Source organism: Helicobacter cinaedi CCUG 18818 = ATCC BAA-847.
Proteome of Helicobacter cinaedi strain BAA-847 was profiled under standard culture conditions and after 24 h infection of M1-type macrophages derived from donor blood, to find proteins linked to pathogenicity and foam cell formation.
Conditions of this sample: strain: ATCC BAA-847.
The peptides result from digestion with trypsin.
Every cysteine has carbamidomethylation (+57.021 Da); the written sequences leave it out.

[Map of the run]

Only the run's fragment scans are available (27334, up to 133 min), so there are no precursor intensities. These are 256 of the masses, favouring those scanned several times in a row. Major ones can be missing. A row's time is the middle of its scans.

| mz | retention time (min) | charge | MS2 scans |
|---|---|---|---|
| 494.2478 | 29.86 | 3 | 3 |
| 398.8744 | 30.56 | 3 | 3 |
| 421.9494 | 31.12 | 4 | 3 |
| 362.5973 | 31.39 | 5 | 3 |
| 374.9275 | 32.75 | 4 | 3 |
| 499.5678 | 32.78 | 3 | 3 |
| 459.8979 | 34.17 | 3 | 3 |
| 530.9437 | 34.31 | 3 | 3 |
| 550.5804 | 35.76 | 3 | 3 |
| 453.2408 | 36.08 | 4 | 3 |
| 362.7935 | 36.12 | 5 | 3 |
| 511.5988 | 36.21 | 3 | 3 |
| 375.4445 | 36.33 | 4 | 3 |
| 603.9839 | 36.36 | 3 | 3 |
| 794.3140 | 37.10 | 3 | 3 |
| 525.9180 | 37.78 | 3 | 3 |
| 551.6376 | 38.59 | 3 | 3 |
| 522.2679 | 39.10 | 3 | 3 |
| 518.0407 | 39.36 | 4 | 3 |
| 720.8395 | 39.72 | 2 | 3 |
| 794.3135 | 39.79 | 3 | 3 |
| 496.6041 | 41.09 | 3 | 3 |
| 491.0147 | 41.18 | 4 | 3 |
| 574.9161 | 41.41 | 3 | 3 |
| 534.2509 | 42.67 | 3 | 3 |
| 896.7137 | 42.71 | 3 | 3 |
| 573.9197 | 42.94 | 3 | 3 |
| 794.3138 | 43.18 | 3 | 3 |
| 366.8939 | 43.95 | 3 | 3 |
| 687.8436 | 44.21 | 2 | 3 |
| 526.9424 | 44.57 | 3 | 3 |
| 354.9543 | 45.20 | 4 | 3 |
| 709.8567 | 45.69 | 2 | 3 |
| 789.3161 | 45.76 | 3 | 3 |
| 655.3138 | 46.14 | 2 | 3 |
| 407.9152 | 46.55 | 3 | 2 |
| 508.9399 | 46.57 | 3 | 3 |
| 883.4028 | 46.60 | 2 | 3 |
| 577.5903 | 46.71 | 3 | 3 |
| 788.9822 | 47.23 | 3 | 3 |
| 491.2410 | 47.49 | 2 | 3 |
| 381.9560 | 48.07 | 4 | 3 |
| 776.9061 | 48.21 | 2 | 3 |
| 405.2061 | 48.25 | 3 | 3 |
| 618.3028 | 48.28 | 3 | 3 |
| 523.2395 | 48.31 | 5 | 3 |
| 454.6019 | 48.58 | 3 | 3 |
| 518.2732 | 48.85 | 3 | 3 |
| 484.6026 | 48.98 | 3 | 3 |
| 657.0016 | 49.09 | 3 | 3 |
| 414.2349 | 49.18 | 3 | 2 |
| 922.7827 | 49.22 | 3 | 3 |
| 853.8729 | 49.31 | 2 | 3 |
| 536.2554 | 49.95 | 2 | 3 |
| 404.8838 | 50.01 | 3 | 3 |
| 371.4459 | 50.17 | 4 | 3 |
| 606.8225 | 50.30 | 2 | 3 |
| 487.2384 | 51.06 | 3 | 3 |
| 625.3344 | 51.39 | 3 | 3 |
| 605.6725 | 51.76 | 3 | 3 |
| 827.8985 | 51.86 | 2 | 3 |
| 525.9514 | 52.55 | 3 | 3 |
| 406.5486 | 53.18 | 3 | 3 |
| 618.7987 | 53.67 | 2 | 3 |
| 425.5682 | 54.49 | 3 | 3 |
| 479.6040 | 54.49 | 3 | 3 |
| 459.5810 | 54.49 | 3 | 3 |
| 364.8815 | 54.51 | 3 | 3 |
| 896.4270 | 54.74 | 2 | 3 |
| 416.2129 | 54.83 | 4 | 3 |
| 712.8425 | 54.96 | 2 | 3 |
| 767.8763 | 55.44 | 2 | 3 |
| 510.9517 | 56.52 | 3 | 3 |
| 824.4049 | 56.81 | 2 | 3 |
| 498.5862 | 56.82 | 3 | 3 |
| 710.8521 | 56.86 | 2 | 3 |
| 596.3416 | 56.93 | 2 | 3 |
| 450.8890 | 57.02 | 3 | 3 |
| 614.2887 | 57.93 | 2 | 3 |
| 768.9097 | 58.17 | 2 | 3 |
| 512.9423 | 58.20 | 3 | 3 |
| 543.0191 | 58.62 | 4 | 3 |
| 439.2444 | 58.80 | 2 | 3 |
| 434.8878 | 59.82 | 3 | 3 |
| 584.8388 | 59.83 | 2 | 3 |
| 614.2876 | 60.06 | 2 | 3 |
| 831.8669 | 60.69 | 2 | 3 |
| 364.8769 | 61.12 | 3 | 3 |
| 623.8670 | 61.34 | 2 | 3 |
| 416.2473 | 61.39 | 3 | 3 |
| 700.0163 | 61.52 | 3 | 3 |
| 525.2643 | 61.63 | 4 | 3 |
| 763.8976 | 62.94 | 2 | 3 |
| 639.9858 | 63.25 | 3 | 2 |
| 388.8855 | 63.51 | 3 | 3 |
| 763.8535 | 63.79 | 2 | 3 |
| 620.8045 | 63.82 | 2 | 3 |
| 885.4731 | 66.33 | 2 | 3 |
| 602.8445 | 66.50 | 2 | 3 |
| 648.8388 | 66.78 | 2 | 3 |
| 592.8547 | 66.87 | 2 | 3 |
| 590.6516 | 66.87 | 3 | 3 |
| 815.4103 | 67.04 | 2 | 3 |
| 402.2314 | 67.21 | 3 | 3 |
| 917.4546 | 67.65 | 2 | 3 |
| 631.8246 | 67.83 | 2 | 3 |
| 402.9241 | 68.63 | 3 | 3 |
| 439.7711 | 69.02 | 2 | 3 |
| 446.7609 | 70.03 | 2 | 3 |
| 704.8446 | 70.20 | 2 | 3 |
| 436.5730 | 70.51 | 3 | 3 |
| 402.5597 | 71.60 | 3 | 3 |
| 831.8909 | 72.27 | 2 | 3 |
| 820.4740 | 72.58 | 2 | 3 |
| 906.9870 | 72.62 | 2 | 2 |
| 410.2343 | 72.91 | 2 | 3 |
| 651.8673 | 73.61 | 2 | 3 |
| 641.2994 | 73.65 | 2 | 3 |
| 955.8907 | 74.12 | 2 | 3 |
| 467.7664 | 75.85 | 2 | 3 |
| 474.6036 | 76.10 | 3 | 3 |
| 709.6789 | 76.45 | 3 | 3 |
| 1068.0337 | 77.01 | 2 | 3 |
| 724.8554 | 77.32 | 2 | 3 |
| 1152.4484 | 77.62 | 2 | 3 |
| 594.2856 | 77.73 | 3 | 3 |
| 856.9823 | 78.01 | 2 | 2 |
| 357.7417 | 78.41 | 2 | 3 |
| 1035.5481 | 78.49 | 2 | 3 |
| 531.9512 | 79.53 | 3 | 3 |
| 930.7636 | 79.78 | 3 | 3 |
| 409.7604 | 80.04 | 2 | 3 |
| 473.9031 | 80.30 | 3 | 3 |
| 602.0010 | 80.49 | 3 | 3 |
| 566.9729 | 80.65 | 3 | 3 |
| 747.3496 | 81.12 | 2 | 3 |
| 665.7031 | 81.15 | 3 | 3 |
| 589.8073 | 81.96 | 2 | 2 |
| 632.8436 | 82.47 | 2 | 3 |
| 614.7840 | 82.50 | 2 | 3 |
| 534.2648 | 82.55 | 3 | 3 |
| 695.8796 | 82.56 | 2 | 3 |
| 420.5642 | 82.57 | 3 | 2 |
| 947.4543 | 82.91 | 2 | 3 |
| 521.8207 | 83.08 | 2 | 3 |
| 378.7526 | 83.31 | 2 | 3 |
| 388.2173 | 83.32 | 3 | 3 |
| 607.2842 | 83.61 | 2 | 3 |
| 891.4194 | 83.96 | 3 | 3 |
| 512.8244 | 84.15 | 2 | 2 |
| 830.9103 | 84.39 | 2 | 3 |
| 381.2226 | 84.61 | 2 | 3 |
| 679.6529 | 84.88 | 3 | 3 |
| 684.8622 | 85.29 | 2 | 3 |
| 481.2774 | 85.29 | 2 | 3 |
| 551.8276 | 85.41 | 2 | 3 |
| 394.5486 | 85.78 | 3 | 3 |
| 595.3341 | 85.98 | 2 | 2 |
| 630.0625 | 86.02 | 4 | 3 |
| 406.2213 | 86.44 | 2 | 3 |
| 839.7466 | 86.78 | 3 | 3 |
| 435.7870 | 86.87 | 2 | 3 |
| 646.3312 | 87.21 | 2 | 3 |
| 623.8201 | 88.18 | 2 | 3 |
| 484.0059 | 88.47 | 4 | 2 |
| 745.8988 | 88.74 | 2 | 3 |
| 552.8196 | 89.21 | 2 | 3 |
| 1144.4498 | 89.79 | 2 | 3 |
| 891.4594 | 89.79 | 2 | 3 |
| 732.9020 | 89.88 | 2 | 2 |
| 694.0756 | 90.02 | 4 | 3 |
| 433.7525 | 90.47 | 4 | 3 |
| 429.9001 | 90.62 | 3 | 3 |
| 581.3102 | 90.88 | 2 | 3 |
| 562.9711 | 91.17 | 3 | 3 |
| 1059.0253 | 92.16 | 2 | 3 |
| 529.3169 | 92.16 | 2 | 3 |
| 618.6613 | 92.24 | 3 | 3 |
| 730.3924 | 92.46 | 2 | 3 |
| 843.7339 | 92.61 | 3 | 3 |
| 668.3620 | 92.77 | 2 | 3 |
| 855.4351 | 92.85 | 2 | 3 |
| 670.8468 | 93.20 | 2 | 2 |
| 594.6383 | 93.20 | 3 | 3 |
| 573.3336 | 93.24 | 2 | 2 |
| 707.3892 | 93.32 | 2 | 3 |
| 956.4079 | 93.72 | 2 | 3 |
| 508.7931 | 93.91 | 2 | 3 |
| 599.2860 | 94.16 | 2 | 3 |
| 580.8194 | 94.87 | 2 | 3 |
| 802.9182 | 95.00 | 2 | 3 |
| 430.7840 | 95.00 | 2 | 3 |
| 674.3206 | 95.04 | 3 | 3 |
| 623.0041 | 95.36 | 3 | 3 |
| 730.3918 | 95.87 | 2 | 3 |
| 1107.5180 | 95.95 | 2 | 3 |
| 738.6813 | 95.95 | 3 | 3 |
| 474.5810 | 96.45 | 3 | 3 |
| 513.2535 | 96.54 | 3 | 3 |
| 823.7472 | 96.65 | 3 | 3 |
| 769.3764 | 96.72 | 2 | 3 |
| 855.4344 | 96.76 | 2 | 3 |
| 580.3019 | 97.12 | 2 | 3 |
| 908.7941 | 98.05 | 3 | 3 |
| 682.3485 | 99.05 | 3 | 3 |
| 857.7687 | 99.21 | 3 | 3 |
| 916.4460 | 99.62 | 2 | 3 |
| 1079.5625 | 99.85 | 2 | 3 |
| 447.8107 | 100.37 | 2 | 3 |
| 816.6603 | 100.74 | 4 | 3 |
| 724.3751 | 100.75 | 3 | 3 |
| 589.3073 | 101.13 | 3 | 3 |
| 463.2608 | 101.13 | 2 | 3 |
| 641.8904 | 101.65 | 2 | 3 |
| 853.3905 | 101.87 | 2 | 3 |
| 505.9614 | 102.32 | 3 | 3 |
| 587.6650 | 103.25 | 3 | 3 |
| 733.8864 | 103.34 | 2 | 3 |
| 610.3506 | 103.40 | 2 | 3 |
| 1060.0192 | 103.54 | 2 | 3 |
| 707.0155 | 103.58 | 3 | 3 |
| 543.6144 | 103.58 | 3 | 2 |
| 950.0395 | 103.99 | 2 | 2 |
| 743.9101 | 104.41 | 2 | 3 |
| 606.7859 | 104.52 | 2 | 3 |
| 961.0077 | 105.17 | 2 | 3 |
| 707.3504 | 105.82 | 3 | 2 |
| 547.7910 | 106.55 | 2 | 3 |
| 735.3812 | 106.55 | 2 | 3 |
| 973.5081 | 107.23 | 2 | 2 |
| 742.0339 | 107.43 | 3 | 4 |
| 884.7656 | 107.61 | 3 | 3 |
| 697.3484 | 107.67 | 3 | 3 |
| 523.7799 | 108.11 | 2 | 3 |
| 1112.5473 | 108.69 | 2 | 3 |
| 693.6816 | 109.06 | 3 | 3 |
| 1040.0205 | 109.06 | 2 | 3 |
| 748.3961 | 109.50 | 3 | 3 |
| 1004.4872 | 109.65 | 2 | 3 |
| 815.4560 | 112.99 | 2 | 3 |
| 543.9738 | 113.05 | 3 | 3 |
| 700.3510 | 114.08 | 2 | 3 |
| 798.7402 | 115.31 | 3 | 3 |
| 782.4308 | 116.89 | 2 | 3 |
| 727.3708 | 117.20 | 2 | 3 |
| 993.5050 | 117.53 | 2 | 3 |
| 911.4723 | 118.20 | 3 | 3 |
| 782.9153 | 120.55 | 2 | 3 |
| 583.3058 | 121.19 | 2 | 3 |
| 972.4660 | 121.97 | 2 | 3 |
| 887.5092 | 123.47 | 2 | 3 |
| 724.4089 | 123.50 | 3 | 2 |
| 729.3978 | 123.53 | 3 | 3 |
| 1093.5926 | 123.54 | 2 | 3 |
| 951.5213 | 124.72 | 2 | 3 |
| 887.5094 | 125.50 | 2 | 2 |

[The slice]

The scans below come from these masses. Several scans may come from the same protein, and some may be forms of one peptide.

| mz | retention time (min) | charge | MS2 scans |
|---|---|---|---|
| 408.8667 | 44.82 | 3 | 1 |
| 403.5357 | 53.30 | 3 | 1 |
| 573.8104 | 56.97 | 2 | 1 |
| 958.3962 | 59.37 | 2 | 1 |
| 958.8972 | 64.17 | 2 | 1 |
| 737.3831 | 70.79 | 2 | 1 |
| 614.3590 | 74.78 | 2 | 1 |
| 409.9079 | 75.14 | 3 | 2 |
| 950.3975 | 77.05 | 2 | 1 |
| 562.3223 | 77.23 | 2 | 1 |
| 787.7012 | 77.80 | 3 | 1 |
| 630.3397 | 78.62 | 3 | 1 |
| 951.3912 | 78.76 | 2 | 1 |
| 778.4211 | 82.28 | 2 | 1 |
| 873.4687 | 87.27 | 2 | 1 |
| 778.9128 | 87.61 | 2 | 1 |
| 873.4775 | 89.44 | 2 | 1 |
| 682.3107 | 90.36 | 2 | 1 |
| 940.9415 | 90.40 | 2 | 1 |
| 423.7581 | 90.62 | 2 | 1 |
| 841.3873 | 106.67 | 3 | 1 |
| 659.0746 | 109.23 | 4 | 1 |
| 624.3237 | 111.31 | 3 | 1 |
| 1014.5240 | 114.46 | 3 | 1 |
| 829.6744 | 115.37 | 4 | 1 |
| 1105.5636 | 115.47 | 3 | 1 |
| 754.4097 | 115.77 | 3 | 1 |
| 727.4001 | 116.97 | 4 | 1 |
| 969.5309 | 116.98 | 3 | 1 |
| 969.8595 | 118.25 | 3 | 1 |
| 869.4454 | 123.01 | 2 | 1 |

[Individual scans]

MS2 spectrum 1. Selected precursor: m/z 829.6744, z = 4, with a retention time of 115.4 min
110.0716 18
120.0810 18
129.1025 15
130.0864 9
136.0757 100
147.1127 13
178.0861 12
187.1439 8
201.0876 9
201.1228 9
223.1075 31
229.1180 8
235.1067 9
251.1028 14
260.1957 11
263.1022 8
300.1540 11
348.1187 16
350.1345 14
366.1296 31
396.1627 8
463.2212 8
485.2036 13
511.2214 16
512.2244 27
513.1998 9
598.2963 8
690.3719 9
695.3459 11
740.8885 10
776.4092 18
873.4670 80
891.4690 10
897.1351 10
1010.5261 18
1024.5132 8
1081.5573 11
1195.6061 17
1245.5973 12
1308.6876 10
Candidate: YSDFLSVGSHNITIDLATALNAHPSTAEQIK selected as M+2
Confidence: strong
Protein: Cell division protein FtsA (ftsA, A0ABN0B8A8)
Explained peaks: imm H (110.0716), imm F (120.0810), y1-H2O (129.1025), y1-NH3 (130.0864), imm Y (136.0757), y1 (147.1127), internal-AE (201.0876), internal-LS (201.1228), a2 (223.1075), internal-ID (229.1180), internal-DF-CO (235.1067), b2 (251.1028), y2 (260.1957), internal-DF (263.1022), internal-DLA (300.1540), b3-H2O (348.1187), internal-SDF (350.1345), b3 (366.1296), internal-GSHN (396.1627), internal-SDFL (463.2212), a4 (485.2036), b4 (513.1998), y11++ (598.2963), y13++ (690.3719), y14++ (740.8885), y7 (776.4092), y8 (873.4670), y9 (1010.5261), y10 (1081.5573), y11 (1195.6061), y12 (1308.6876)

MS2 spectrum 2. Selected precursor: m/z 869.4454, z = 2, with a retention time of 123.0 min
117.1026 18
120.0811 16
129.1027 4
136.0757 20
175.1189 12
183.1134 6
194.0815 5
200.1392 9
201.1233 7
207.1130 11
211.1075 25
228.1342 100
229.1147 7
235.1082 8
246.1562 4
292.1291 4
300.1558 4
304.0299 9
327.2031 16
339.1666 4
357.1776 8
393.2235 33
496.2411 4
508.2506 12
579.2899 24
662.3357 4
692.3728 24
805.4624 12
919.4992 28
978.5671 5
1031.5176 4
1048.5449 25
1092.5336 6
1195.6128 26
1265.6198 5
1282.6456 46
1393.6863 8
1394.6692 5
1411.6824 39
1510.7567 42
Candidate: VQVESFENLLADFAR
Confidence: very strong
Protein: Phosphopantetheine adenylyltransferase (coaD, A0AAI8QG16)
Explained peaks: imm F (120.0811), y1 (175.1189), a2 (200.1392), internal-SF-CO (207.1130), b2-NH3 (211.1075), b2 (228.1342), internal-SF (235.1082), y2 (246.1562), internal-LAD (300.1558), b3 (327.2031), internal-QVE-H2O (339.1666), internal-QVE (357.1776), y3 (393.2235), y4 (508.2506), y5 (579.2899), y6 (692.3728), y7 (805.4624), y8 (919.4992), y9-NH3 (1031.5176), y9 (1048.5449), y10 (1195.6128), y11-NH3 (1265.6198), y11 (1282.6456), y12-H2O (1393.6863), y12-NH3 (1394.6692), y12 (1411.6824), y13 (1510.7567)

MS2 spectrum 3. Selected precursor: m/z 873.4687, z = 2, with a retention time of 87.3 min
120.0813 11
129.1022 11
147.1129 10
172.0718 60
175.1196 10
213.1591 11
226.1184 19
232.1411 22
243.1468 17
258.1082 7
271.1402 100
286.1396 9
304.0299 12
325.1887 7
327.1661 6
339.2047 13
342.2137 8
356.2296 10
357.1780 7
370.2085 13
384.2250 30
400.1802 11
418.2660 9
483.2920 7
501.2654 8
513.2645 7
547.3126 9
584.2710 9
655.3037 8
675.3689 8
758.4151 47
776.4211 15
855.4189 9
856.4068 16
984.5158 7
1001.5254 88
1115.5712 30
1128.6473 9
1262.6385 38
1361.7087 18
Candidate: GNVIVFNPQTQEASIK selected as M+1
Confidence: very strong
Protein: Lipopolysaccharide transport periplasmic protein LptA (lptA, A0AAI8MQY0)
Explained peaks: imm F (120.0813), y1-H2O (129.1022), y1 (147.1129), b2 (172.0718), internal-VI (213.1591), internal-PQ (226.1184), a3 (243.1468), internal-QE (258.1082), b3 (271.1402), internal-PQT (327.1661), a4 (356.2296), b4 (384.2250), y4 (418.2660), b5 (483.2920), y9++ (501.2654), y5 (547.3126), internal-PQTQE (584.2710), internal-PQTQEA (655.3037), y6 (675.3689), y7 (776.4211), y9 (1001.5254), y10 (1115.5712), y11 (1262.6385), y12 (1361.7087)

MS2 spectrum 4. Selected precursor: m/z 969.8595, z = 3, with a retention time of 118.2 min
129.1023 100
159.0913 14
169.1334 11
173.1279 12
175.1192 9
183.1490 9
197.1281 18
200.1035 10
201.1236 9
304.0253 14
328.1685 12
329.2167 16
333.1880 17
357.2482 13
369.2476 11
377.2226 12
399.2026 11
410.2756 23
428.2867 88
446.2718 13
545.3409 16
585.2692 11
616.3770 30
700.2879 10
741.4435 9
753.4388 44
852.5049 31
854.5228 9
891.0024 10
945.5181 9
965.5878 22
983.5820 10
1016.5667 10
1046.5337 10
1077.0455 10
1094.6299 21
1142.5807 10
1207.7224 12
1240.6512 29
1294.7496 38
Candidate: SIKVPVMAGEN[Deamidated]ATTNVSLEIVHAVISAR
Confidence: strong
Could also be: SIKVPVMAGENATTN[Deamidated]VSLEIVHAVISAR - very weak
Positional isomers that this scan does not fully resolve.
Protein: Cell division protein FtsA (ftsA, A0ABN0B8A8)
Explained peaks for the first candidate: internal-VP-CO (169.1334), a2 (173.1279), y1 (175.1192), internal-VP (197.1281), b2 (201.1236), internal-PVM (328.1685), b3 (329.2167), y3 (333.1880), y7++ (377.2226), internal-PVMA (399.2026), b4-H2O (410.2756), b4 (428.2867), y4 (446.2718), y5 (545.3409), internal-PVMAGE (585.2692), y6 (616.3770), y7 (753.4388), y8 (852.5049), y17++ (891.0024), y9 (965.5878), y10 (1094.6299), y22++ (1142.5807), y11 (1207.7224), y24++ (1240.6512), y12 (1294.7496)

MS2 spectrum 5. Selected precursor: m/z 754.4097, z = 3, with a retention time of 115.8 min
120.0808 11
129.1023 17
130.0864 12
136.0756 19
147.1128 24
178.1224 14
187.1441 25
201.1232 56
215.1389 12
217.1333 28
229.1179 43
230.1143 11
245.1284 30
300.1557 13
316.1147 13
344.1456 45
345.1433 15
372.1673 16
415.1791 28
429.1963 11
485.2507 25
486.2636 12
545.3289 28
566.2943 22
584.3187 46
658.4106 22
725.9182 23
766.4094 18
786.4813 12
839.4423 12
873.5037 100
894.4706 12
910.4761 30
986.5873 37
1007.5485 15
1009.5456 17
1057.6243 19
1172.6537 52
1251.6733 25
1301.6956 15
Candidate: FSHLVPSAAVPFIQSLYQQK selected as M+1
Confidence: very strong
Protein: Phosphopantetheine adenylyltransferase (coaD, A0AAI8QG16)
Explained peaks: imm F (120.0808), y1-H2O (129.1023), y1-NH3 (130.0864), imm Y (136.0756), y1 (147.1128), internal-SAA (230.1143), b3 (372.1673), b4 (485.2507), y4 (566.2943), b5 (584.3187), y6 (766.4094), b8 (839.4423), y7 (894.4706), b9 (910.4761), y8 (1007.5485), b10 (1009.5456), y10 (1251.6733)

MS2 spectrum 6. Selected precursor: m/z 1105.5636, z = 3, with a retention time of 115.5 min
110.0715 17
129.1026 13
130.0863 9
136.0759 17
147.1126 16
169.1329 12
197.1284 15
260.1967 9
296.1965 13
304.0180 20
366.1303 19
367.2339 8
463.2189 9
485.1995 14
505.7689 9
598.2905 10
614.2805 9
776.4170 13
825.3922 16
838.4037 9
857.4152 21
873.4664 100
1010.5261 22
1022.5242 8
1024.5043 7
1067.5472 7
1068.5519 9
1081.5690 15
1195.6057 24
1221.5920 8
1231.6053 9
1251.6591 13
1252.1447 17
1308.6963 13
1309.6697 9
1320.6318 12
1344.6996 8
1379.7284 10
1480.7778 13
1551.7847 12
Candidate: YSDFLSVGSHNITIDLATALNAHPSTAEQIK selected as M+1
Confidence: very strong
Protein: Cell division protein FtsA (ftsA, A0ABN0B8A8)
Explained peaks: imm H (110.0715), y1-H2O (129.1026), y1-NH3 (130.0863), imm Y (136.0759), y1 (147.1126), y2 (260.1967), b3 (366.1303), internal-SDFL (463.2189), y9++ (505.7689), internal-PSTAEQ (614.2805), y7 (776.4170), b15++ (825.3922), y8 (873.4664), y9 (1010.5261), y10 (1081.5690), y11 (1195.6057), y24++ (1251.6591), y12 (1308.6963), b12 (1320.6318), y26++ (1344.6996), y13 (1379.7284), y14 (1480.7778)

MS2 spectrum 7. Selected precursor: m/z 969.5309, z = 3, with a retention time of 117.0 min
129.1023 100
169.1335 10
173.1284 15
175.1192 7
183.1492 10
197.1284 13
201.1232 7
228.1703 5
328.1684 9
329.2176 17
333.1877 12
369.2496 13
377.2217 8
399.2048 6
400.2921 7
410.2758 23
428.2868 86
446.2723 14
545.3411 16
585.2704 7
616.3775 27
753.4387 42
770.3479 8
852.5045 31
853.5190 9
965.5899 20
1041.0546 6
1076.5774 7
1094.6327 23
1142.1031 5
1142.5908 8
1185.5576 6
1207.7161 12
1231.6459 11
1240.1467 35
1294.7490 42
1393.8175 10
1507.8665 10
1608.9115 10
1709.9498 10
Relative to scan 4, this peptide measures about 0.99 Da lighter. Shared peaks include scan 4's y6, y7, y7++, y8, y9, y10, y11 and y12. Shifted by that mass, divided by the ion's charge: that scan's y22++ to 1142.1031, y24++ to 1240.1467.
Candidate: SIKVPVMAGENATTNVSLEIVHAVISAR
Confidence: very strong
Protein: Cell division protein FtsA (ftsA, A0ABN0B8A8)
Explained peaks: internal-VP-CO (169.1335), a2 (173.1284), y1 (175.1192), internal-VP (197.1284), b2 (201.1232), internal-KV (228.1703), internal-PVM (328.1684), b3 (329.2176), y3 (333.1877), y7++ (377.2217), internal-PVMA (399.2048), a4 (400.2921), b4-H2O (410.2758), b4 (428.2868), y4 (446.2723), y5 (545.3411), internal-PVMAGE (585.2704), y6 (616.3775), y7 (753.4387), y8 (852.5045), y9 (965.5899), y20++ (1041.0546), y21++ (1076.5774), y10 (1094.6327), y22++ (1142.1031), y11 (1207.7161), y24-NH3++ (1231.6459), y24++ (1240.1467), y12 (1294.7490), y13 (1393.8175), y14 (1507.8665), y15 (1608.9115), y16 (1709.9498)

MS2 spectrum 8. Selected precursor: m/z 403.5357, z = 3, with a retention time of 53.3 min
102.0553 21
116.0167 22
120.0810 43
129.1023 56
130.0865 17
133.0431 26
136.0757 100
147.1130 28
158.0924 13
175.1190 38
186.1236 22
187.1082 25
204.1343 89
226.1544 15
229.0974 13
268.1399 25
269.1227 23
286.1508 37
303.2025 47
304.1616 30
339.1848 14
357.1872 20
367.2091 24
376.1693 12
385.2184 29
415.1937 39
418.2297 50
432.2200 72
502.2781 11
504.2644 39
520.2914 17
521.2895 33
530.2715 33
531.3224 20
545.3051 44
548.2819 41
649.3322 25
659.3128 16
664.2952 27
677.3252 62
Candidate: KPMFCLQER
Confidence: very strong
Protein: Phosphopantetheine adenylyltransferase (coaD, A0AAI8QG16)
Explained peaks: imm E (102.0553), imm F (120.0810), imm C(cam) (133.0431), y1-NH3 (158.0924), y1 (175.1190), b2 (226.1544), y2-H2O (286.1508), y2 (304.1616), b3-H2O (339.1848), internal-PMF (376.1693), y3-NH3 (415.1937), y3 (432.2200), b4 (504.2644), y4 (545.3051), b5 (664.2952)
Further peaks fit a co-eluting peptide: ERVYELDVGK (3+), giving y1 (147.1130), y2 (204.1343), y3 (303.2025), b3 (385.2184), y4 (418.2297), b4 (548.2819), b5 (677.3252)

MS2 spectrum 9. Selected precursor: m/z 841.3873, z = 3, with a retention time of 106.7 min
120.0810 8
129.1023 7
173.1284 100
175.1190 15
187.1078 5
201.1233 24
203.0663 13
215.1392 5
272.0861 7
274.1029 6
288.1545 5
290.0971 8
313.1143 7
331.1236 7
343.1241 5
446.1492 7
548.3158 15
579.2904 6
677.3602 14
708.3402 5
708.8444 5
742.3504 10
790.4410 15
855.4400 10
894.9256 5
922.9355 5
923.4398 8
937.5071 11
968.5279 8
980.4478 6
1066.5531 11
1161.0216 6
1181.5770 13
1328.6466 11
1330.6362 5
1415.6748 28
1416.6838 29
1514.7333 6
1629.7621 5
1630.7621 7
Candidate: not identified

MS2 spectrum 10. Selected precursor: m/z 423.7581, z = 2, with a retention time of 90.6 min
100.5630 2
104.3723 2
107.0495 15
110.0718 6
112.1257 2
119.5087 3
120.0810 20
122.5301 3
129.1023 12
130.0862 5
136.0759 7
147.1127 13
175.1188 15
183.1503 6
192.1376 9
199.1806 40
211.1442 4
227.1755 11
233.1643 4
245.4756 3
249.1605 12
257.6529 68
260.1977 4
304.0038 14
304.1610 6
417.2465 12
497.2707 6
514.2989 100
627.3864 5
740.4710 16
Candidate: no reliable match

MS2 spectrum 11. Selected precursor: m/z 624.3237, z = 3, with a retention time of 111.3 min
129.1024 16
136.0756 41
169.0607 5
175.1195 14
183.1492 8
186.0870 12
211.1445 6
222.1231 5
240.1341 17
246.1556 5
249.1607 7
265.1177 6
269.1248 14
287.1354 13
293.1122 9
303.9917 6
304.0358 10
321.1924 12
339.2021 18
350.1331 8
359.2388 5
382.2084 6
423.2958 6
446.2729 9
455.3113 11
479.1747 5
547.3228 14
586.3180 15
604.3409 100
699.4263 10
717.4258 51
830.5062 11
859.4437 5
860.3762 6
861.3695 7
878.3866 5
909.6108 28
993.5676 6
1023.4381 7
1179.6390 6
Candidate: no confident match

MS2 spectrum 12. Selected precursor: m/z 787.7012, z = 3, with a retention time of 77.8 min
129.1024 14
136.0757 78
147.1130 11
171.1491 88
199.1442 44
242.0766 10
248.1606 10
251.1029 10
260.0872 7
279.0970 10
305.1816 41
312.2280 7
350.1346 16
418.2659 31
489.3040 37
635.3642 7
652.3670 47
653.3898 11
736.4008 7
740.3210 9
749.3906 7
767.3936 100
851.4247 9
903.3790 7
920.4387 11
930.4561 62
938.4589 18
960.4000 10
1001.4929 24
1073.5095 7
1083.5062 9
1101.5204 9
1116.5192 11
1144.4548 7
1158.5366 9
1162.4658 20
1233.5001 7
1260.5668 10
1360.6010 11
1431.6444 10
Candidate: unknown

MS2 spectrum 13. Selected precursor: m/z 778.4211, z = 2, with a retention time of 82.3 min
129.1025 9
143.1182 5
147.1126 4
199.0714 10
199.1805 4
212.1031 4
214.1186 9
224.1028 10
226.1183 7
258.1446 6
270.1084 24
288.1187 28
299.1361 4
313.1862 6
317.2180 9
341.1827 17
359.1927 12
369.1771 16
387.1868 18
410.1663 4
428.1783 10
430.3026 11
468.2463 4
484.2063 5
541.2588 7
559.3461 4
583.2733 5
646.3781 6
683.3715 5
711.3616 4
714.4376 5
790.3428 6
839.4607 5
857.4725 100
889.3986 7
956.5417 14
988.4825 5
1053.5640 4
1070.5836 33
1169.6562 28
Candidate: ESAVVNVPNSEIGLK
Confidence: very strong
Protein: Cell division protein FtsA (ftsA, A0ABN0B8A8)
Explained peaks: y1-H2O (129.1025), y1 (147.1126), b2-H2O (199.0714), internal-PN (212.1031), internal-VN (214.1186), internal-SAV (258.1446), b3-H2O (270.1084), b3 (288.1187), internal-PNS (299.1361), internal-VVN (313.1862), y3 (317.2180), a4 (359.1927), b4-H2O (369.1771), b4 (387.1868), internal-PNSE (428.1783), y4 (430.3026), b5-H2O (468.2463), internal-PNSEI (541.2588), y5 (559.3461), b6-NH3 (583.2733), y6 (646.3781), y8-H2O (839.4607), y8 (857.4725), y9 (956.5417), y10-NH3 (1053.5640), y10 (1070.5836), y11 (1169.6562)

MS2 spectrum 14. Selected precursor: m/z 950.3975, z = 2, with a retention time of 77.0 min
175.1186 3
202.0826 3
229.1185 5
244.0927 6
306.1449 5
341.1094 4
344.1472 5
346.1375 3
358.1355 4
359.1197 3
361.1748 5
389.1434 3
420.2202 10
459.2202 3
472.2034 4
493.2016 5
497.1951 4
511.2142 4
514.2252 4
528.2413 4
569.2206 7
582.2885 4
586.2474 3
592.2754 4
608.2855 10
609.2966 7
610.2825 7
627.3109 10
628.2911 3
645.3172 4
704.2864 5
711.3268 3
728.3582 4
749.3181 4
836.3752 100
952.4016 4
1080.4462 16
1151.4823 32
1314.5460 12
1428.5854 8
Candidate: LDDQNYAEDPMGMSASR
Confidence: very strong
Protein: Cell division protein FtsA (ftsA, A0ABN0B8A8)
Explained peaks: y1 (175.1186), b2 (229.1185), internal-DQ (244.0927), b3 (344.1472), internal-DQN (358.1355), internal-DDQ (359.1197), y4 (420.2202), b4 (472.2034), b5-NH3 (569.2206), b5 (586.2474), y6 (608.2855), y8 (836.3752), y10 (1080.4462), y11 (1151.4823), y12 (1314.5460), y13 (1428.5854)

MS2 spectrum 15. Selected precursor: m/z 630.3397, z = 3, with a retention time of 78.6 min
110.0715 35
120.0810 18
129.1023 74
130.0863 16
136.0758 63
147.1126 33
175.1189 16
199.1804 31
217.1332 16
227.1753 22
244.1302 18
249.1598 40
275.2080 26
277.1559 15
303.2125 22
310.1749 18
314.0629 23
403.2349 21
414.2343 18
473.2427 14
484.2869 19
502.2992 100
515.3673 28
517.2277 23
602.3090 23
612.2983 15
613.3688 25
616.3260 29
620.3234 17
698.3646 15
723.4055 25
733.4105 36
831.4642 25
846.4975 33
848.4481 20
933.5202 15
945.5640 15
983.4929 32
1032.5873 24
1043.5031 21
Candidate: GGDTLWADKVIIETDKK
Confidence: strong
Protein: Lipopolysaccharide transport periplasmic protein LptA (lptA, A0AAI8MQY0)
Explained peaks: y1-H2O (129.1023), y1-NH3 (130.0863), y1 (147.1126), y2 (275.2080), internal-ADKV (414.2343), y5-H2O (602.3090), y5 (620.3234), y12++ (723.4055), y6 (733.4105), y7 (846.4975), y8 (945.5640), b10 (1043.5031)

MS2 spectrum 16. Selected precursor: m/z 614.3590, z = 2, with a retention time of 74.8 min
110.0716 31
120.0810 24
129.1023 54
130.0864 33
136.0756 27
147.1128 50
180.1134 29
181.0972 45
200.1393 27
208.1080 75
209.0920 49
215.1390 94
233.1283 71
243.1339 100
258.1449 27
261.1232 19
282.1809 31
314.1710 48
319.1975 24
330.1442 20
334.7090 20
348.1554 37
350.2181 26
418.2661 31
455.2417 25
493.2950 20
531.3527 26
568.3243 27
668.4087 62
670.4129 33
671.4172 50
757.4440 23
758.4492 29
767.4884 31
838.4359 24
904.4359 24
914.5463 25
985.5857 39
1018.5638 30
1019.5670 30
Candidate: LEAFVHIVTAK
Confidence: very strong
Protein: Cell division protein FtsA (ftsA, A0ABN0B8A8)
Explained peaks: imm H (110.0716), imm F (120.0810), y1-H2O (129.1023), y1-NH3 (130.0864), y1 (147.1128), y2-H2O (200.1393), a2 (215.1390), b2 (243.1339), b3 (314.1710), y3 (319.1975), internal-EAF-H2O (330.1442), y6++ (334.7090), internal-EAF (348.1554), internal-VHI (350.2181), y4 (418.2661), internal-AFVH (455.2417), y9++ (493.2950), y5 (531.3527), y6 (668.4087), y8 (914.5463), y9 (985.5857)

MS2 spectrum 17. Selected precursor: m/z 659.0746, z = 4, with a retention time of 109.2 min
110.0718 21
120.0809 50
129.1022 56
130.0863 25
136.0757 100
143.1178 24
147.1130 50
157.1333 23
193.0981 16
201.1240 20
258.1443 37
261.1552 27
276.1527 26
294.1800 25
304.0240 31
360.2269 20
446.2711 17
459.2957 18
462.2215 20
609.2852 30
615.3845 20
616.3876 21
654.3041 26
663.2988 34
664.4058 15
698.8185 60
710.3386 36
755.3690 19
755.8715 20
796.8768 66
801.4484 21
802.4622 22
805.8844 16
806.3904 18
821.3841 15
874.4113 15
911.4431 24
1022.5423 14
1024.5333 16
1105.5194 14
Candidate: no reliable match

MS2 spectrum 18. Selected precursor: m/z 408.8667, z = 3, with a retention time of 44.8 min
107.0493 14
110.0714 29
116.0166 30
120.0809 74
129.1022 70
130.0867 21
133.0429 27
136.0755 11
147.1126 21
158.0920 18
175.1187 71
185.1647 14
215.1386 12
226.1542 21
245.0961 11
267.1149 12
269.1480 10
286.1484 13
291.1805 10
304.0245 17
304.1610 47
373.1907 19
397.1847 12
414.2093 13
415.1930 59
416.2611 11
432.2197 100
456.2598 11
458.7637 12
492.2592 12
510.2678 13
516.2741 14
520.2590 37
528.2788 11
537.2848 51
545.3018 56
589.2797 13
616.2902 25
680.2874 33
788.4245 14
Relative to scan 8, the neutral mass is about 15.99 Da heavier. Recurring here: that scan's b2, y1, y2, y3 and y4. Shifted by that mass: that scan's b4 to 520.2590, b5 to 680.2874.
Candidate: KPM[Oxidation]FCLQER
Confidence: very strong
Protein: Phosphopantetheine adenylyltransferase (coaD, A0AAI8QG16)
Explained peaks: imm F (120.0809), imm C(cam) (133.0429), y1-NH3 (158.0920), y1 (175.1187), b2 (226.1542), internal-PM[Oxidation] (245.0961), y2-H2O (286.1484), y2 (304.1610), b3 (373.1907), b6++ (397.1847), y3-H2O (414.2093), y3-NH3 (415.1930), y3 (432.2197), b4-CH4SO (456.2598), a4 (492.2592), b4 (520.2590), y4-NH3 (528.2788), y4 (545.3018), b5-CH4SO (616.2902), b5 (680.2874)

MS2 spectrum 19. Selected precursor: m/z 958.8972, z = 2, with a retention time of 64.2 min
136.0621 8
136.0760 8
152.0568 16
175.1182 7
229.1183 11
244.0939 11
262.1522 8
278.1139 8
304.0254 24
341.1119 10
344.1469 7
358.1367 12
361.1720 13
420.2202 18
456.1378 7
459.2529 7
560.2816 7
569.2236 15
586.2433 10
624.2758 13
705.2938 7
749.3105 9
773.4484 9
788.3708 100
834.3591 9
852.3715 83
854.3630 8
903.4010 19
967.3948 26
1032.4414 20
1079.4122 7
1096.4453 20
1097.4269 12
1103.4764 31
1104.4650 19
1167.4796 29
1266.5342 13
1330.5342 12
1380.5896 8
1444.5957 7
Candidate: LDDQNYAEDPMGM[Oxidation]SASR selected as M+1
Confidence: strong
Protein: Cell division protein FtsA (ftsA, A0ABN0B8A8)
Explained peaks: imm Y (136.0760), y1 (175.1182), b2 (229.1183), internal-DQ (244.0939), y2 (262.1522), internal-NY (278.1139), b3 (344.1469), internal-DQN (358.1367), y4 (420.2202), y6-CH4SO (560.2816), b5-NH3 (569.2236), b5 (586.2433), y6 (624.2758), b6 (749.3105), y8-CH4SO (788.3708), y8-H2O (834.3591), y8 (852.3715), y9-CH4SO (903.4010), y9 (967.3948), y10-CH4SO (1032.4414), y10-NH3 (1079.4122), y10 (1096.4453), y11-CH4SO (1103.4764), y11 (1167.4796), y12-CH4SO (1266.5342), y12 (1330.5342), y13-CH4SO (1380.5896), y13 (1444.5957)

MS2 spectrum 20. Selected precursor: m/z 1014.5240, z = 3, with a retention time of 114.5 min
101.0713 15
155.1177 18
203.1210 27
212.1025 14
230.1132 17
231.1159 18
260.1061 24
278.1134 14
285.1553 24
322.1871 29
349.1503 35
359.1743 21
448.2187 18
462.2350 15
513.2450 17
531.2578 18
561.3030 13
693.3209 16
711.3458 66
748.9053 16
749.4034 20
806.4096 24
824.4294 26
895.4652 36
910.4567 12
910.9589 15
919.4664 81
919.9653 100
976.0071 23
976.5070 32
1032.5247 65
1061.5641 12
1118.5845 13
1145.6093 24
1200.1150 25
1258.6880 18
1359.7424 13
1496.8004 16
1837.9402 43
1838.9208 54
Candidate: VMQTAIYNAVIPEDHTLIHALPYEFR
Confidence: very strong
Protein: Cell division protein FtsA (ftsA, A0ABN0B8A8)
Explained peaks: imm Q (101.0713), a2 (203.1210), internal-QT-H2O (212.1025), internal-QT (230.1132), b2 (231.1159), internal-MQ (260.1061), internal-YN (278.1134), internal-NAV (285.1553), y2 (322.1871), internal-YNA (349.1503), b3 (359.1743), internal-YNAV (448.2187), internal-AIYN (462.2350), b5-H2O (513.2450), b5 (531.2578), internal-PEDHTL (693.3209), y5 (711.3458), y12++ (748.9053), y12++ M+1 (749.4034), y13++ (806.4096), y6 (824.4294), y7 (895.4652), y15-H2O++ (910.4567), y15-NH3++ (910.9589), y15++ (919.4664), y15++ M+1 (919.9653), y16++ (976.0071), y16++ M+1 (976.5070), y8 (1032.5247), y9 (1145.6093), y10 (1258.6880), y11 (1359.7424), y12 (1496.8004)

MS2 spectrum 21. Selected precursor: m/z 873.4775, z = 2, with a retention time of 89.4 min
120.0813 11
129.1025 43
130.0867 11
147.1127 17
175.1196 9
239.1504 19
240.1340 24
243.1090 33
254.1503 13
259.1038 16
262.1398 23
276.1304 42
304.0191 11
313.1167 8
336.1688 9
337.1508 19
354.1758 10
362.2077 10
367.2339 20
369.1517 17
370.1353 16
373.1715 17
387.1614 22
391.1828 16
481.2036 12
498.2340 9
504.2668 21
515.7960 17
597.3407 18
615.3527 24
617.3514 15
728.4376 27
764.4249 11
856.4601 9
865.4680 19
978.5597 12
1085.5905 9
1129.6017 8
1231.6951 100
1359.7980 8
Candidate: GSNQKPGVITFIIEDK
Confidence: very strong
Protein: Lipopolysaccharide transport periplasmic protein LptA (lptA, A0AAI8MQY0)
Explained peaks: imm F (120.0813), y1-H2O (129.1025), y1-NH3 (130.0867), y1 (147.1127), internal-NQ (243.1090), internal-PGV (254.1503), b3 (259.1038), y2 (262.1398), internal-ITF (362.2077), internal-PGVI (367.2339), b4-H2O (369.1517), b4-NH3 (370.1353), y3-H2O (373.1715), b4 (387.1614), y3 (391.1828), b5-NH3 (498.2340), y4 (504.2668), internal-PGVITF (615.3527), y5 (617.3514), y6 (764.4249), y7 (865.4680), y8 (978.5597), b11 (1129.6017), y11 (1231.6951), y12 (1359.7980)

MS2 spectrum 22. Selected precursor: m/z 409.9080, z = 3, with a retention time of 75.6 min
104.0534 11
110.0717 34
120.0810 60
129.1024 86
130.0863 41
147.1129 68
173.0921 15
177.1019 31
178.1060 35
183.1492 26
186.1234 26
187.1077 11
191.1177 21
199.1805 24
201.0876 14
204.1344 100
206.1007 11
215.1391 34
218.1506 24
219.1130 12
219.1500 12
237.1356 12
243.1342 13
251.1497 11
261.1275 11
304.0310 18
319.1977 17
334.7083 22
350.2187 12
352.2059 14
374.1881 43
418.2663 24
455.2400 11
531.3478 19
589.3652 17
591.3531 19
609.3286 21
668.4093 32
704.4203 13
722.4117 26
The same neutral mass as scan 16, at another charge. Shared peaks include scan 16's b2, y1, y3, y4, y5, y6 and y6++.
Candidate: LEAFVHIVTAK
Confidence: very strong
Protein: Cell division protein FtsA (ftsA, A0ABN0B8A8)
Explained peaks: imm H (110.0717), imm F (120.0810), y1-H2O (129.1024), y1-NH3 (130.0863), y1 (147.1129), a2 (215.1391), y2 (218.1506), b2 (243.1342), y3 (319.1977), y6++ (334.7083), internal-VHI (350.2187), y4 (418.2663), internal-AFVH (455.2400), y5 (531.3478), y6 (668.4093)

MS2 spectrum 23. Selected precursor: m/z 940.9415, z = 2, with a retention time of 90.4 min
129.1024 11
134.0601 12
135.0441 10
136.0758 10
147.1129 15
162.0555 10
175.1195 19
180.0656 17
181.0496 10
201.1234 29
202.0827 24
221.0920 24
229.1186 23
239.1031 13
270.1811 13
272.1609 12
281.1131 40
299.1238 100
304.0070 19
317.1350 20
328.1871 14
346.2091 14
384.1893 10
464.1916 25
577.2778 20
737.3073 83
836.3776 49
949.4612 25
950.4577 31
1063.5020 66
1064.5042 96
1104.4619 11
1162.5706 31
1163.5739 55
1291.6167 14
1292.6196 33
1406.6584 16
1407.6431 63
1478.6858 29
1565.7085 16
Candidate: not identified

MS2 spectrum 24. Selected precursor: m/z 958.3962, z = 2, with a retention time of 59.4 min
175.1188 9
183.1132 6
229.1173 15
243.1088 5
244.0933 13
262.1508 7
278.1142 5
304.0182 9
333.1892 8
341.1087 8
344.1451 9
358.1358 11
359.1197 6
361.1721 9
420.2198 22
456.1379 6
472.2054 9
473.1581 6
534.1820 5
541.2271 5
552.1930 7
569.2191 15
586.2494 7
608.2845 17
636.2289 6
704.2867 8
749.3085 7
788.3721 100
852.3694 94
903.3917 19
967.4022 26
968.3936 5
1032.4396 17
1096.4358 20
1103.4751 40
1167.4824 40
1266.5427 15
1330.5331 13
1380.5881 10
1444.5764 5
Compared with scan 14, the neutral mass is about 16.00 Da heavier. The peaks in common include that scan's b2, b3, b4, b5, y1, y4 and y6. Shifted by that mass: that scan's y8 to 852.3694, y10 to 1096.4358, y11 to 1167.4824, y12 to 1330.5331, y13 to 1444.5764.
Candidate: LDDQNYAEDPM[Oxidation]GMSASR
Confidence: strong
Protein: Cell division protein FtsA (ftsA, A0ABN0B8A8)
Explained peaks: y1 (175.1188), b2 (229.1173), internal-QN (243.1088), internal-DQ (244.0933), y2 (262.1508), internal-NY (278.1142), y3 (333.1892), b3 (344.1451), internal-DQN (358.1358), internal-DDQ (359.1197), y4 (420.2198), b4 (472.2054), b5-NH3 (569.2191), b5 (586.2494), y6 (608.2845), b6 (749.3085), y8-CH4SO (788.3721), y8 (852.3694), y9 (967.4022), y10-CH4SO (1032.4396), y10 (1096.4358), y11-CH4SO (1103.4751), y11 (1167.4824), y12-CH4SO (1266.5427), y12 (1330.5331), y13-CH4SO (1380.5881), y13 (1444.5764)

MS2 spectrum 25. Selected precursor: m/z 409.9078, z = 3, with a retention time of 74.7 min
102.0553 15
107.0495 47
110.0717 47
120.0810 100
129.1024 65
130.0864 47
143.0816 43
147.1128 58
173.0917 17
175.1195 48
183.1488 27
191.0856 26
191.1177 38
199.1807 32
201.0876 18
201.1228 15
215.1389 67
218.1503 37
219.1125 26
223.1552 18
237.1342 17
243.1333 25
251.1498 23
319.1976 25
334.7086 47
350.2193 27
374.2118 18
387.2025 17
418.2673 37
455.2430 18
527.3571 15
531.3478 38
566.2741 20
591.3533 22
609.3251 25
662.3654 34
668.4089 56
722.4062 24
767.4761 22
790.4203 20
The same precursor as scan 22. Shared peaks include that scan's b2, y1, y2, y3, y4, y5, y6 and y6++.
Candidate: LEAFVHIVTAK
Confidence: very strong
Protein: Cell division protein FtsA (ftsA, A0ABN0B8A8)
Explained peaks: imm E (102.0553), imm H (110.0717), imm F (120.0810), y1-H2O (129.1024), y1-NH3 (130.0864), y1 (147.1128), internal-TA (173.0917), internal-AF-CO (191.1177), internal-EA (201.0876), y2-NH3 (201.1228), a2 (215.1389), y2 (218.1503), internal-AF (219.1125), internal-HI-CO (223.1552), internal-VH (237.1342), b2 (243.1333), internal-HI (251.1498), y3 (319.1976), y6++ (334.7086), internal-VHI (350.2193), y4 (418.2673), internal-AFVH (455.2430), y5 (531.3478), y6 (668.4089), y7 (767.4761)

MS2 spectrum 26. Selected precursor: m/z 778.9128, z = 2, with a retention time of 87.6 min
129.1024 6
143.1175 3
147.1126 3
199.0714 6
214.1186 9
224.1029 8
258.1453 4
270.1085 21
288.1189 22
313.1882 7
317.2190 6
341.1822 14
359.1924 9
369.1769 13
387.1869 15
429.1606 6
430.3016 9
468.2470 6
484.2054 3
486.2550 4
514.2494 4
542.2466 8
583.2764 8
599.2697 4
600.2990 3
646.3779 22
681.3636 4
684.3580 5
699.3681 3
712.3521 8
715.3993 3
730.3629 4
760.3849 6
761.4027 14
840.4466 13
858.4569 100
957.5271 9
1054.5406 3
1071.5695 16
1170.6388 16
Relative to scan 13, the neutral mass is about 0.98 Da heavier. The peaks in common include scan 13's b3, b4, y1, y3, y4 and y6. Moved by the same mass: scan 13's y8 to 858.4569, y9 to 957.5271, y10 to 1071.5695, y11 to 1170.6388.
Candidate: ESAVVNVPN[Deamidated]SEIGLK
Confidence: very strong
Protein: Cell division protein FtsA (ftsA, A0ABN0B8A8)
Explained peaks: y1-H2O (129.1024), y1 (147.1126), b2-H2O (199.0714), internal-VN (214.1186), internal-SAV (258.1453), b3-H2O (270.1085), b3 (288.1189), internal-VVN (313.1882), y3 (317.2190), a4 (359.1924), b4-H2O (369.1769), b4 (387.1869), internal-PN[Deamidated]SE (429.1606), y4 (430.3016), b5-H2O (468.2470), b5 (486.2550), internal-PN[Deamidated]SEI (542.2466), b6-NH3 (583.2764), internal-PN[Deamidated]SEIG (599.2697), b6 (600.2990), y6 (646.3779), b7-H2O (681.3636), b7 (699.3681), y7 (761.4027), y8-H2O (840.4466), y8 (858.4569), y9 (957.5271), y10-NH3 (1054.5406), y10 (1071.5695), y11 (1170.6388)

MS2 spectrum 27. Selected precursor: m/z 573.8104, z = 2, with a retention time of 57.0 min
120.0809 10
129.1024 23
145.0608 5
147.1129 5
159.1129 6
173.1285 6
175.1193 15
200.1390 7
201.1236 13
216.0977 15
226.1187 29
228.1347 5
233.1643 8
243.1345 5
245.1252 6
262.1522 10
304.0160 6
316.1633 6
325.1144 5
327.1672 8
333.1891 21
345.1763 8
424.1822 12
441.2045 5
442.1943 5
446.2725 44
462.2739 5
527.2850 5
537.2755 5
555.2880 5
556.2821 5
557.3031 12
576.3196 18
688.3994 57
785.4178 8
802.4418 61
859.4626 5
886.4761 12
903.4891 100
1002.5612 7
Candidate: GSVTNIELASR
Confidence: very strong
Protein: Cell division protein FtsA (ftsA, A0ABN0B8A8)
Explained peaks: b2 (145.0608), internal-VT-CO (173.1285), y1 (175.1193), internal-NI-CO (200.1390), internal-VT (201.1236), internal-TN (216.0977), b3-H2O (226.1187), internal-NI (228.1347), internal-IE (243.1345), y2-NH3 (245.1252), y2 (262.1522), y3-NH3 (316.1633), b4-H2O (327.1672), y3 (333.1891), b4 (345.1763), b5-NH3 (442.1943), y4 (446.2725), y5-H2O (557.3031), y6 (688.3994), y7-NH3 (785.4178), y7 (802.4418), y8 (903.4891), y9 (1002.5612)

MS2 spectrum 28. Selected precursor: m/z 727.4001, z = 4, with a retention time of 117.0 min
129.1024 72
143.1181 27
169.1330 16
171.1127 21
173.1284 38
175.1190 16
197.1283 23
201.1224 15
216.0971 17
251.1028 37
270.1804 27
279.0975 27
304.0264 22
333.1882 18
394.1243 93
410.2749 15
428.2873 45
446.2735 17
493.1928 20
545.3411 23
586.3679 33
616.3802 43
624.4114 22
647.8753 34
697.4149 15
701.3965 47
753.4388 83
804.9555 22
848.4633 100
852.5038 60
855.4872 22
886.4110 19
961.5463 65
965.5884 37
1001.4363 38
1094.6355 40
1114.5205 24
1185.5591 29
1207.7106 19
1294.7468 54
Same neutral mass as scan 7, in a different charge state and at about the same time. Recurring here: scan 7's y5, y6, y7, y8, y9, y10, y11 and y12.
Candidate: SIKVPVMAGENATTNVSLEIVHAVISAR
Confidence: very strong
Protein: Cell division protein FtsA (ftsA, A0ABN0B8A8)
Explained peaks: internal-AV-CO (143.1181), internal-VP-CO (169.1330), internal-AV (171.1127), a2 (173.1284), y1 (175.1190), internal-VP (197.1283), b2 (201.1224), internal-TN (216.0971), y3 (333.1882), b4-H2O (410.2749), b4 (428.2873), y4 (446.2735), y5 (545.3411), y6 (616.3802), b6 (624.4114), y12++ (647.8753), y13++ (697.4149), y7 (753.4388), y15++ (804.9555), y8 (852.5038), y16++ (855.4872), y9 (965.5884), y10 (1094.6355), y11 (1207.7106), y12 (1294.7468)

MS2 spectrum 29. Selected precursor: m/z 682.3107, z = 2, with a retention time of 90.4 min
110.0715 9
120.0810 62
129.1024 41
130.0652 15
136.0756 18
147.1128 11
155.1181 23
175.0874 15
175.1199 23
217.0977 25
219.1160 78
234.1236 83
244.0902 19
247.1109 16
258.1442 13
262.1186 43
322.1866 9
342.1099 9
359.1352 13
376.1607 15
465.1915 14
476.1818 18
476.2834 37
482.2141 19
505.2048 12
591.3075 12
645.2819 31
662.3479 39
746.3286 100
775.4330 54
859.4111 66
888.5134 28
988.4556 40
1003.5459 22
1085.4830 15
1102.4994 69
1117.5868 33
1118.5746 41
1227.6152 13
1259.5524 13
Candidate: NFNEITYCFR
Confidence: very strong
Protein: Uncharacterized protein (HCBAA847_1568, A0AAI8MND4)
Explained peaks: imm F (120.0810), imm Y (136.0756), y1 (175.1199), a2 (234.1236), b2 (262.1186), y2 (322.1866), b3-NH3 (359.1352), b3 (376.1607), y3-NH3 (465.1915), y3 (482.2141), b4 (505.2048), y4 (645.2819), y5 (746.3286), y6 (859.4111), y7 (988.4556), y8 (1102.4994)

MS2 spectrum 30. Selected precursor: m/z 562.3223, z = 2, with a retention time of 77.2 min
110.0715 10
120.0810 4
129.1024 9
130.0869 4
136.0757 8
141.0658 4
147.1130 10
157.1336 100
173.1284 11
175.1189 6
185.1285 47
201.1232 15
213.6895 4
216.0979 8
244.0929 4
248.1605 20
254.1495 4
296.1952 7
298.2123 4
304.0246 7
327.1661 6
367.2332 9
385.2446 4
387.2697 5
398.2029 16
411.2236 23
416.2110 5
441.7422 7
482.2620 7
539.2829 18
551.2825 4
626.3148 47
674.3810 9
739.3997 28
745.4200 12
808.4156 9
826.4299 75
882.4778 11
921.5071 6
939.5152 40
Candidate: AIISLSGAYTK
Confidence: very strong
Protein: Cell division protein FtsA (ftsA, A0ABN0B8A8)
Explained peaks: y1-H2O (129.1024), y1-NH3 (130.0869), imm Y (136.0757), y1 (147.1130), a2 (157.1336), internal-IS-CO (173.1284), b2 (185.1285), internal-IS (201.1232), internal-SGA (216.0979), y2 (248.1605), b3 (298.2123), b4-H2O (367.2332), b4 (385.2446), y3 (411.2236), y4 (482.2620), y5 (539.2829), y6 (626.3148), y7 (739.3997), y8-H2O (808.4156), y8 (826.4299), y9-H2O (921.5071), y9 (939.5152)
Further peaks fit a co-eluting peptide: ADGM[Oxidation]VAGAIHATADVLR (3+), giving y1 (175.1189), b3 (244.0929), y3 (387.2697), y6 (674.3810), y7 (745.4200), y8 (882.4778)

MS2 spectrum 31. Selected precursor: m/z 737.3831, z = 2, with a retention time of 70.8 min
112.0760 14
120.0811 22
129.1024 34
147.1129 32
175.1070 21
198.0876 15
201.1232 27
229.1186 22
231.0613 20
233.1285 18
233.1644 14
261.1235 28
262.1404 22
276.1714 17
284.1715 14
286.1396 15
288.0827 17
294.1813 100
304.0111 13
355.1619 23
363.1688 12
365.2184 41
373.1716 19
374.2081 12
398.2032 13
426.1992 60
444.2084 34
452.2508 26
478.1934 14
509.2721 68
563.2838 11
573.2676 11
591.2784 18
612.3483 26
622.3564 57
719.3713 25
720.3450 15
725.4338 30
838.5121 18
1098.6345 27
Candidate: DDGSPYIIGTGIHK selected as M+1
Confidence: strong
Protein: Cell division protein FtsA (ftsA, A0ABN0B8A8)
Explained peaks: y1-H2O (129.1024), y1 (147.1129), b2 (231.0613), y2 (284.1715), b3 (288.0827), y6 (612.3483), y7 (725.4338), y8 (838.5121), y10 (1098.6345)

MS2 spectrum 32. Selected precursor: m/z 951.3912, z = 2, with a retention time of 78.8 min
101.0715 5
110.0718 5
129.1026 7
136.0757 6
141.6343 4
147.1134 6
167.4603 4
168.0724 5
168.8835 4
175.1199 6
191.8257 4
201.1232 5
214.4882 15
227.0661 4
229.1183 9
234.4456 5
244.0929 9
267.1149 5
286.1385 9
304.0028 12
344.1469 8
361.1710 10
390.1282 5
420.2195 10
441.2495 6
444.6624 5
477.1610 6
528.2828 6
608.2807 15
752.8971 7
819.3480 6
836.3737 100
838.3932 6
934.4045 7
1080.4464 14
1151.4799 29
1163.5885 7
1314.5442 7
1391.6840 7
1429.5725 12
Candidate: LDDQN[Deamidated]YAEDPMGMSASR selected as M+1
Confidence: strong
Protein: Cell division protein FtsA (ftsA, A0ABN0B8A8)
Explained peaks: imm Q (101.0715), imm Y (136.0757), y1 (175.1199), a2 (201.1232), b2 (229.1183), internal-DQ (244.0929), b3 (344.1469), y4 (420.2195), y6 (608.2807), y8-NH3 (819.3480), y8 (836.3737), y10 (1080.4464), y11 (1151.4799), y12 (1314.5442), y13 (1429.5725)

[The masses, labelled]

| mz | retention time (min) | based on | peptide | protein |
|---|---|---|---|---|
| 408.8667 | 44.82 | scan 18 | KPM[Oxidation]FCLQER | coaD |
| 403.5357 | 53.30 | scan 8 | KPMFCLQER | coaD |
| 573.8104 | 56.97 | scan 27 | GSVTNIELASR | ftsA |
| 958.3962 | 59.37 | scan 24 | LDDQNYAEDPM[Oxidation]GMSASR | ftsA |
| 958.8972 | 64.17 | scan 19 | LDDQNYAEDPMGM[Oxidation]SASR selected as M+1 | ftsA |
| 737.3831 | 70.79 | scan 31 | DDGSPYIIGTGIHK selected as M+1 | ftsA |
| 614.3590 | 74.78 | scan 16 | LEAFVHIVTAK | ftsA |
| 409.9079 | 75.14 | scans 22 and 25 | LEAFVHIVTAK | ftsA |
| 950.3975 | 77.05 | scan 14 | LDDQNYAEDPMGMSASR | ftsA |
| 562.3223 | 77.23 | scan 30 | AIISLSGAYTK | ftsA |
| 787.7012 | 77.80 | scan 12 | unknown | - |
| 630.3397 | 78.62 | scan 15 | GGDTLWADKVIIETDKK | lptA |
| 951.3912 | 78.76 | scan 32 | LDDQN[Deamidated]YAEDPMGMSASR selected as M+1 | ftsA |
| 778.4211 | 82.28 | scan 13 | ESAVVNVPNSEIGLK | ftsA |
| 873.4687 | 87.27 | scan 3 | GNVIVFNPQTQEASIK selected as M+1 | lptA |
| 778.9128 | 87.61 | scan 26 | ESAVVNVPN[Deamidated]SEIGLK | ftsA |
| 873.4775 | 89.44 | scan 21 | GSNQKPGVITFIIEDK | lptA |
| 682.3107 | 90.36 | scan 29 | NFNEITYCFR | Uncharacterized protein (A0AAI8MND4) |
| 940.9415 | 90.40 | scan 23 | unknown | - |
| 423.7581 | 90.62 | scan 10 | unknown | - |
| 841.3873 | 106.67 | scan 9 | unknown | - |
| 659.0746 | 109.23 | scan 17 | unknown | - |
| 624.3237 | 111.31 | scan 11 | unknown | - |
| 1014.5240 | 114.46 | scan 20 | VMQTAIYNAVIPEDHTLIHALPYEFR | ftsA |
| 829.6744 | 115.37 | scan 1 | YSDFLSVGSHNITIDLATALNAHPSTAEQIK selected as M+2 | ftsA |
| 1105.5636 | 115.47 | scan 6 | YSDFLSVGSHNITIDLATALNAHPSTAEQIK selected as M+1 | ftsA |
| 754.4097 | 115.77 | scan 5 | FSHLVPSAAVPFIQSLYQQK selected as M+1 | coaD |
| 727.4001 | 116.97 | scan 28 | SIKVPVMAGENATTNVSLEIVHAVISAR | ftsA |
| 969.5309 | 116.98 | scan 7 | SIKVPVMAGENATTNVSLEIVHAVISAR | ftsA |
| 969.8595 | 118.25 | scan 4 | SIKVPVMAGEN[Deamidated]ATTNVSLEIVHAVISAR (site uncertain) | ftsA |
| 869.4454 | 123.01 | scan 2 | VQVESFENLLADFAR | coaD |

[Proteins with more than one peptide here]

- Scans 1, 4, 6, 7, 13, 14, 16, 19, 20, 22, 24, 25, 26, 27, 28, 30, 31 and 32: 9 peptides of Cell division protein FtsA (ftsA, A0ABN0B8A8). These scans cover residues 28-41, 48-58, 78-88, 92-106, 111-164, 228-258 and 274-301 of its 461 residues.
- Scans 2, 5, 8 and 18: 3 peptides of Phosphopantetheine adenylyltransferase (coaD, A0AAI8QG16). These scans cover residues 43-51, 65-79 and 142-161 of its 170 residues.
- Scans 3, 15 and 21: 3 peptides of Lipopolysaccharide transport periplasmic protein LptA (lptA, A0AAI8MQY0). These scans cover residues 52-68 and 126-157 of its 161 residues.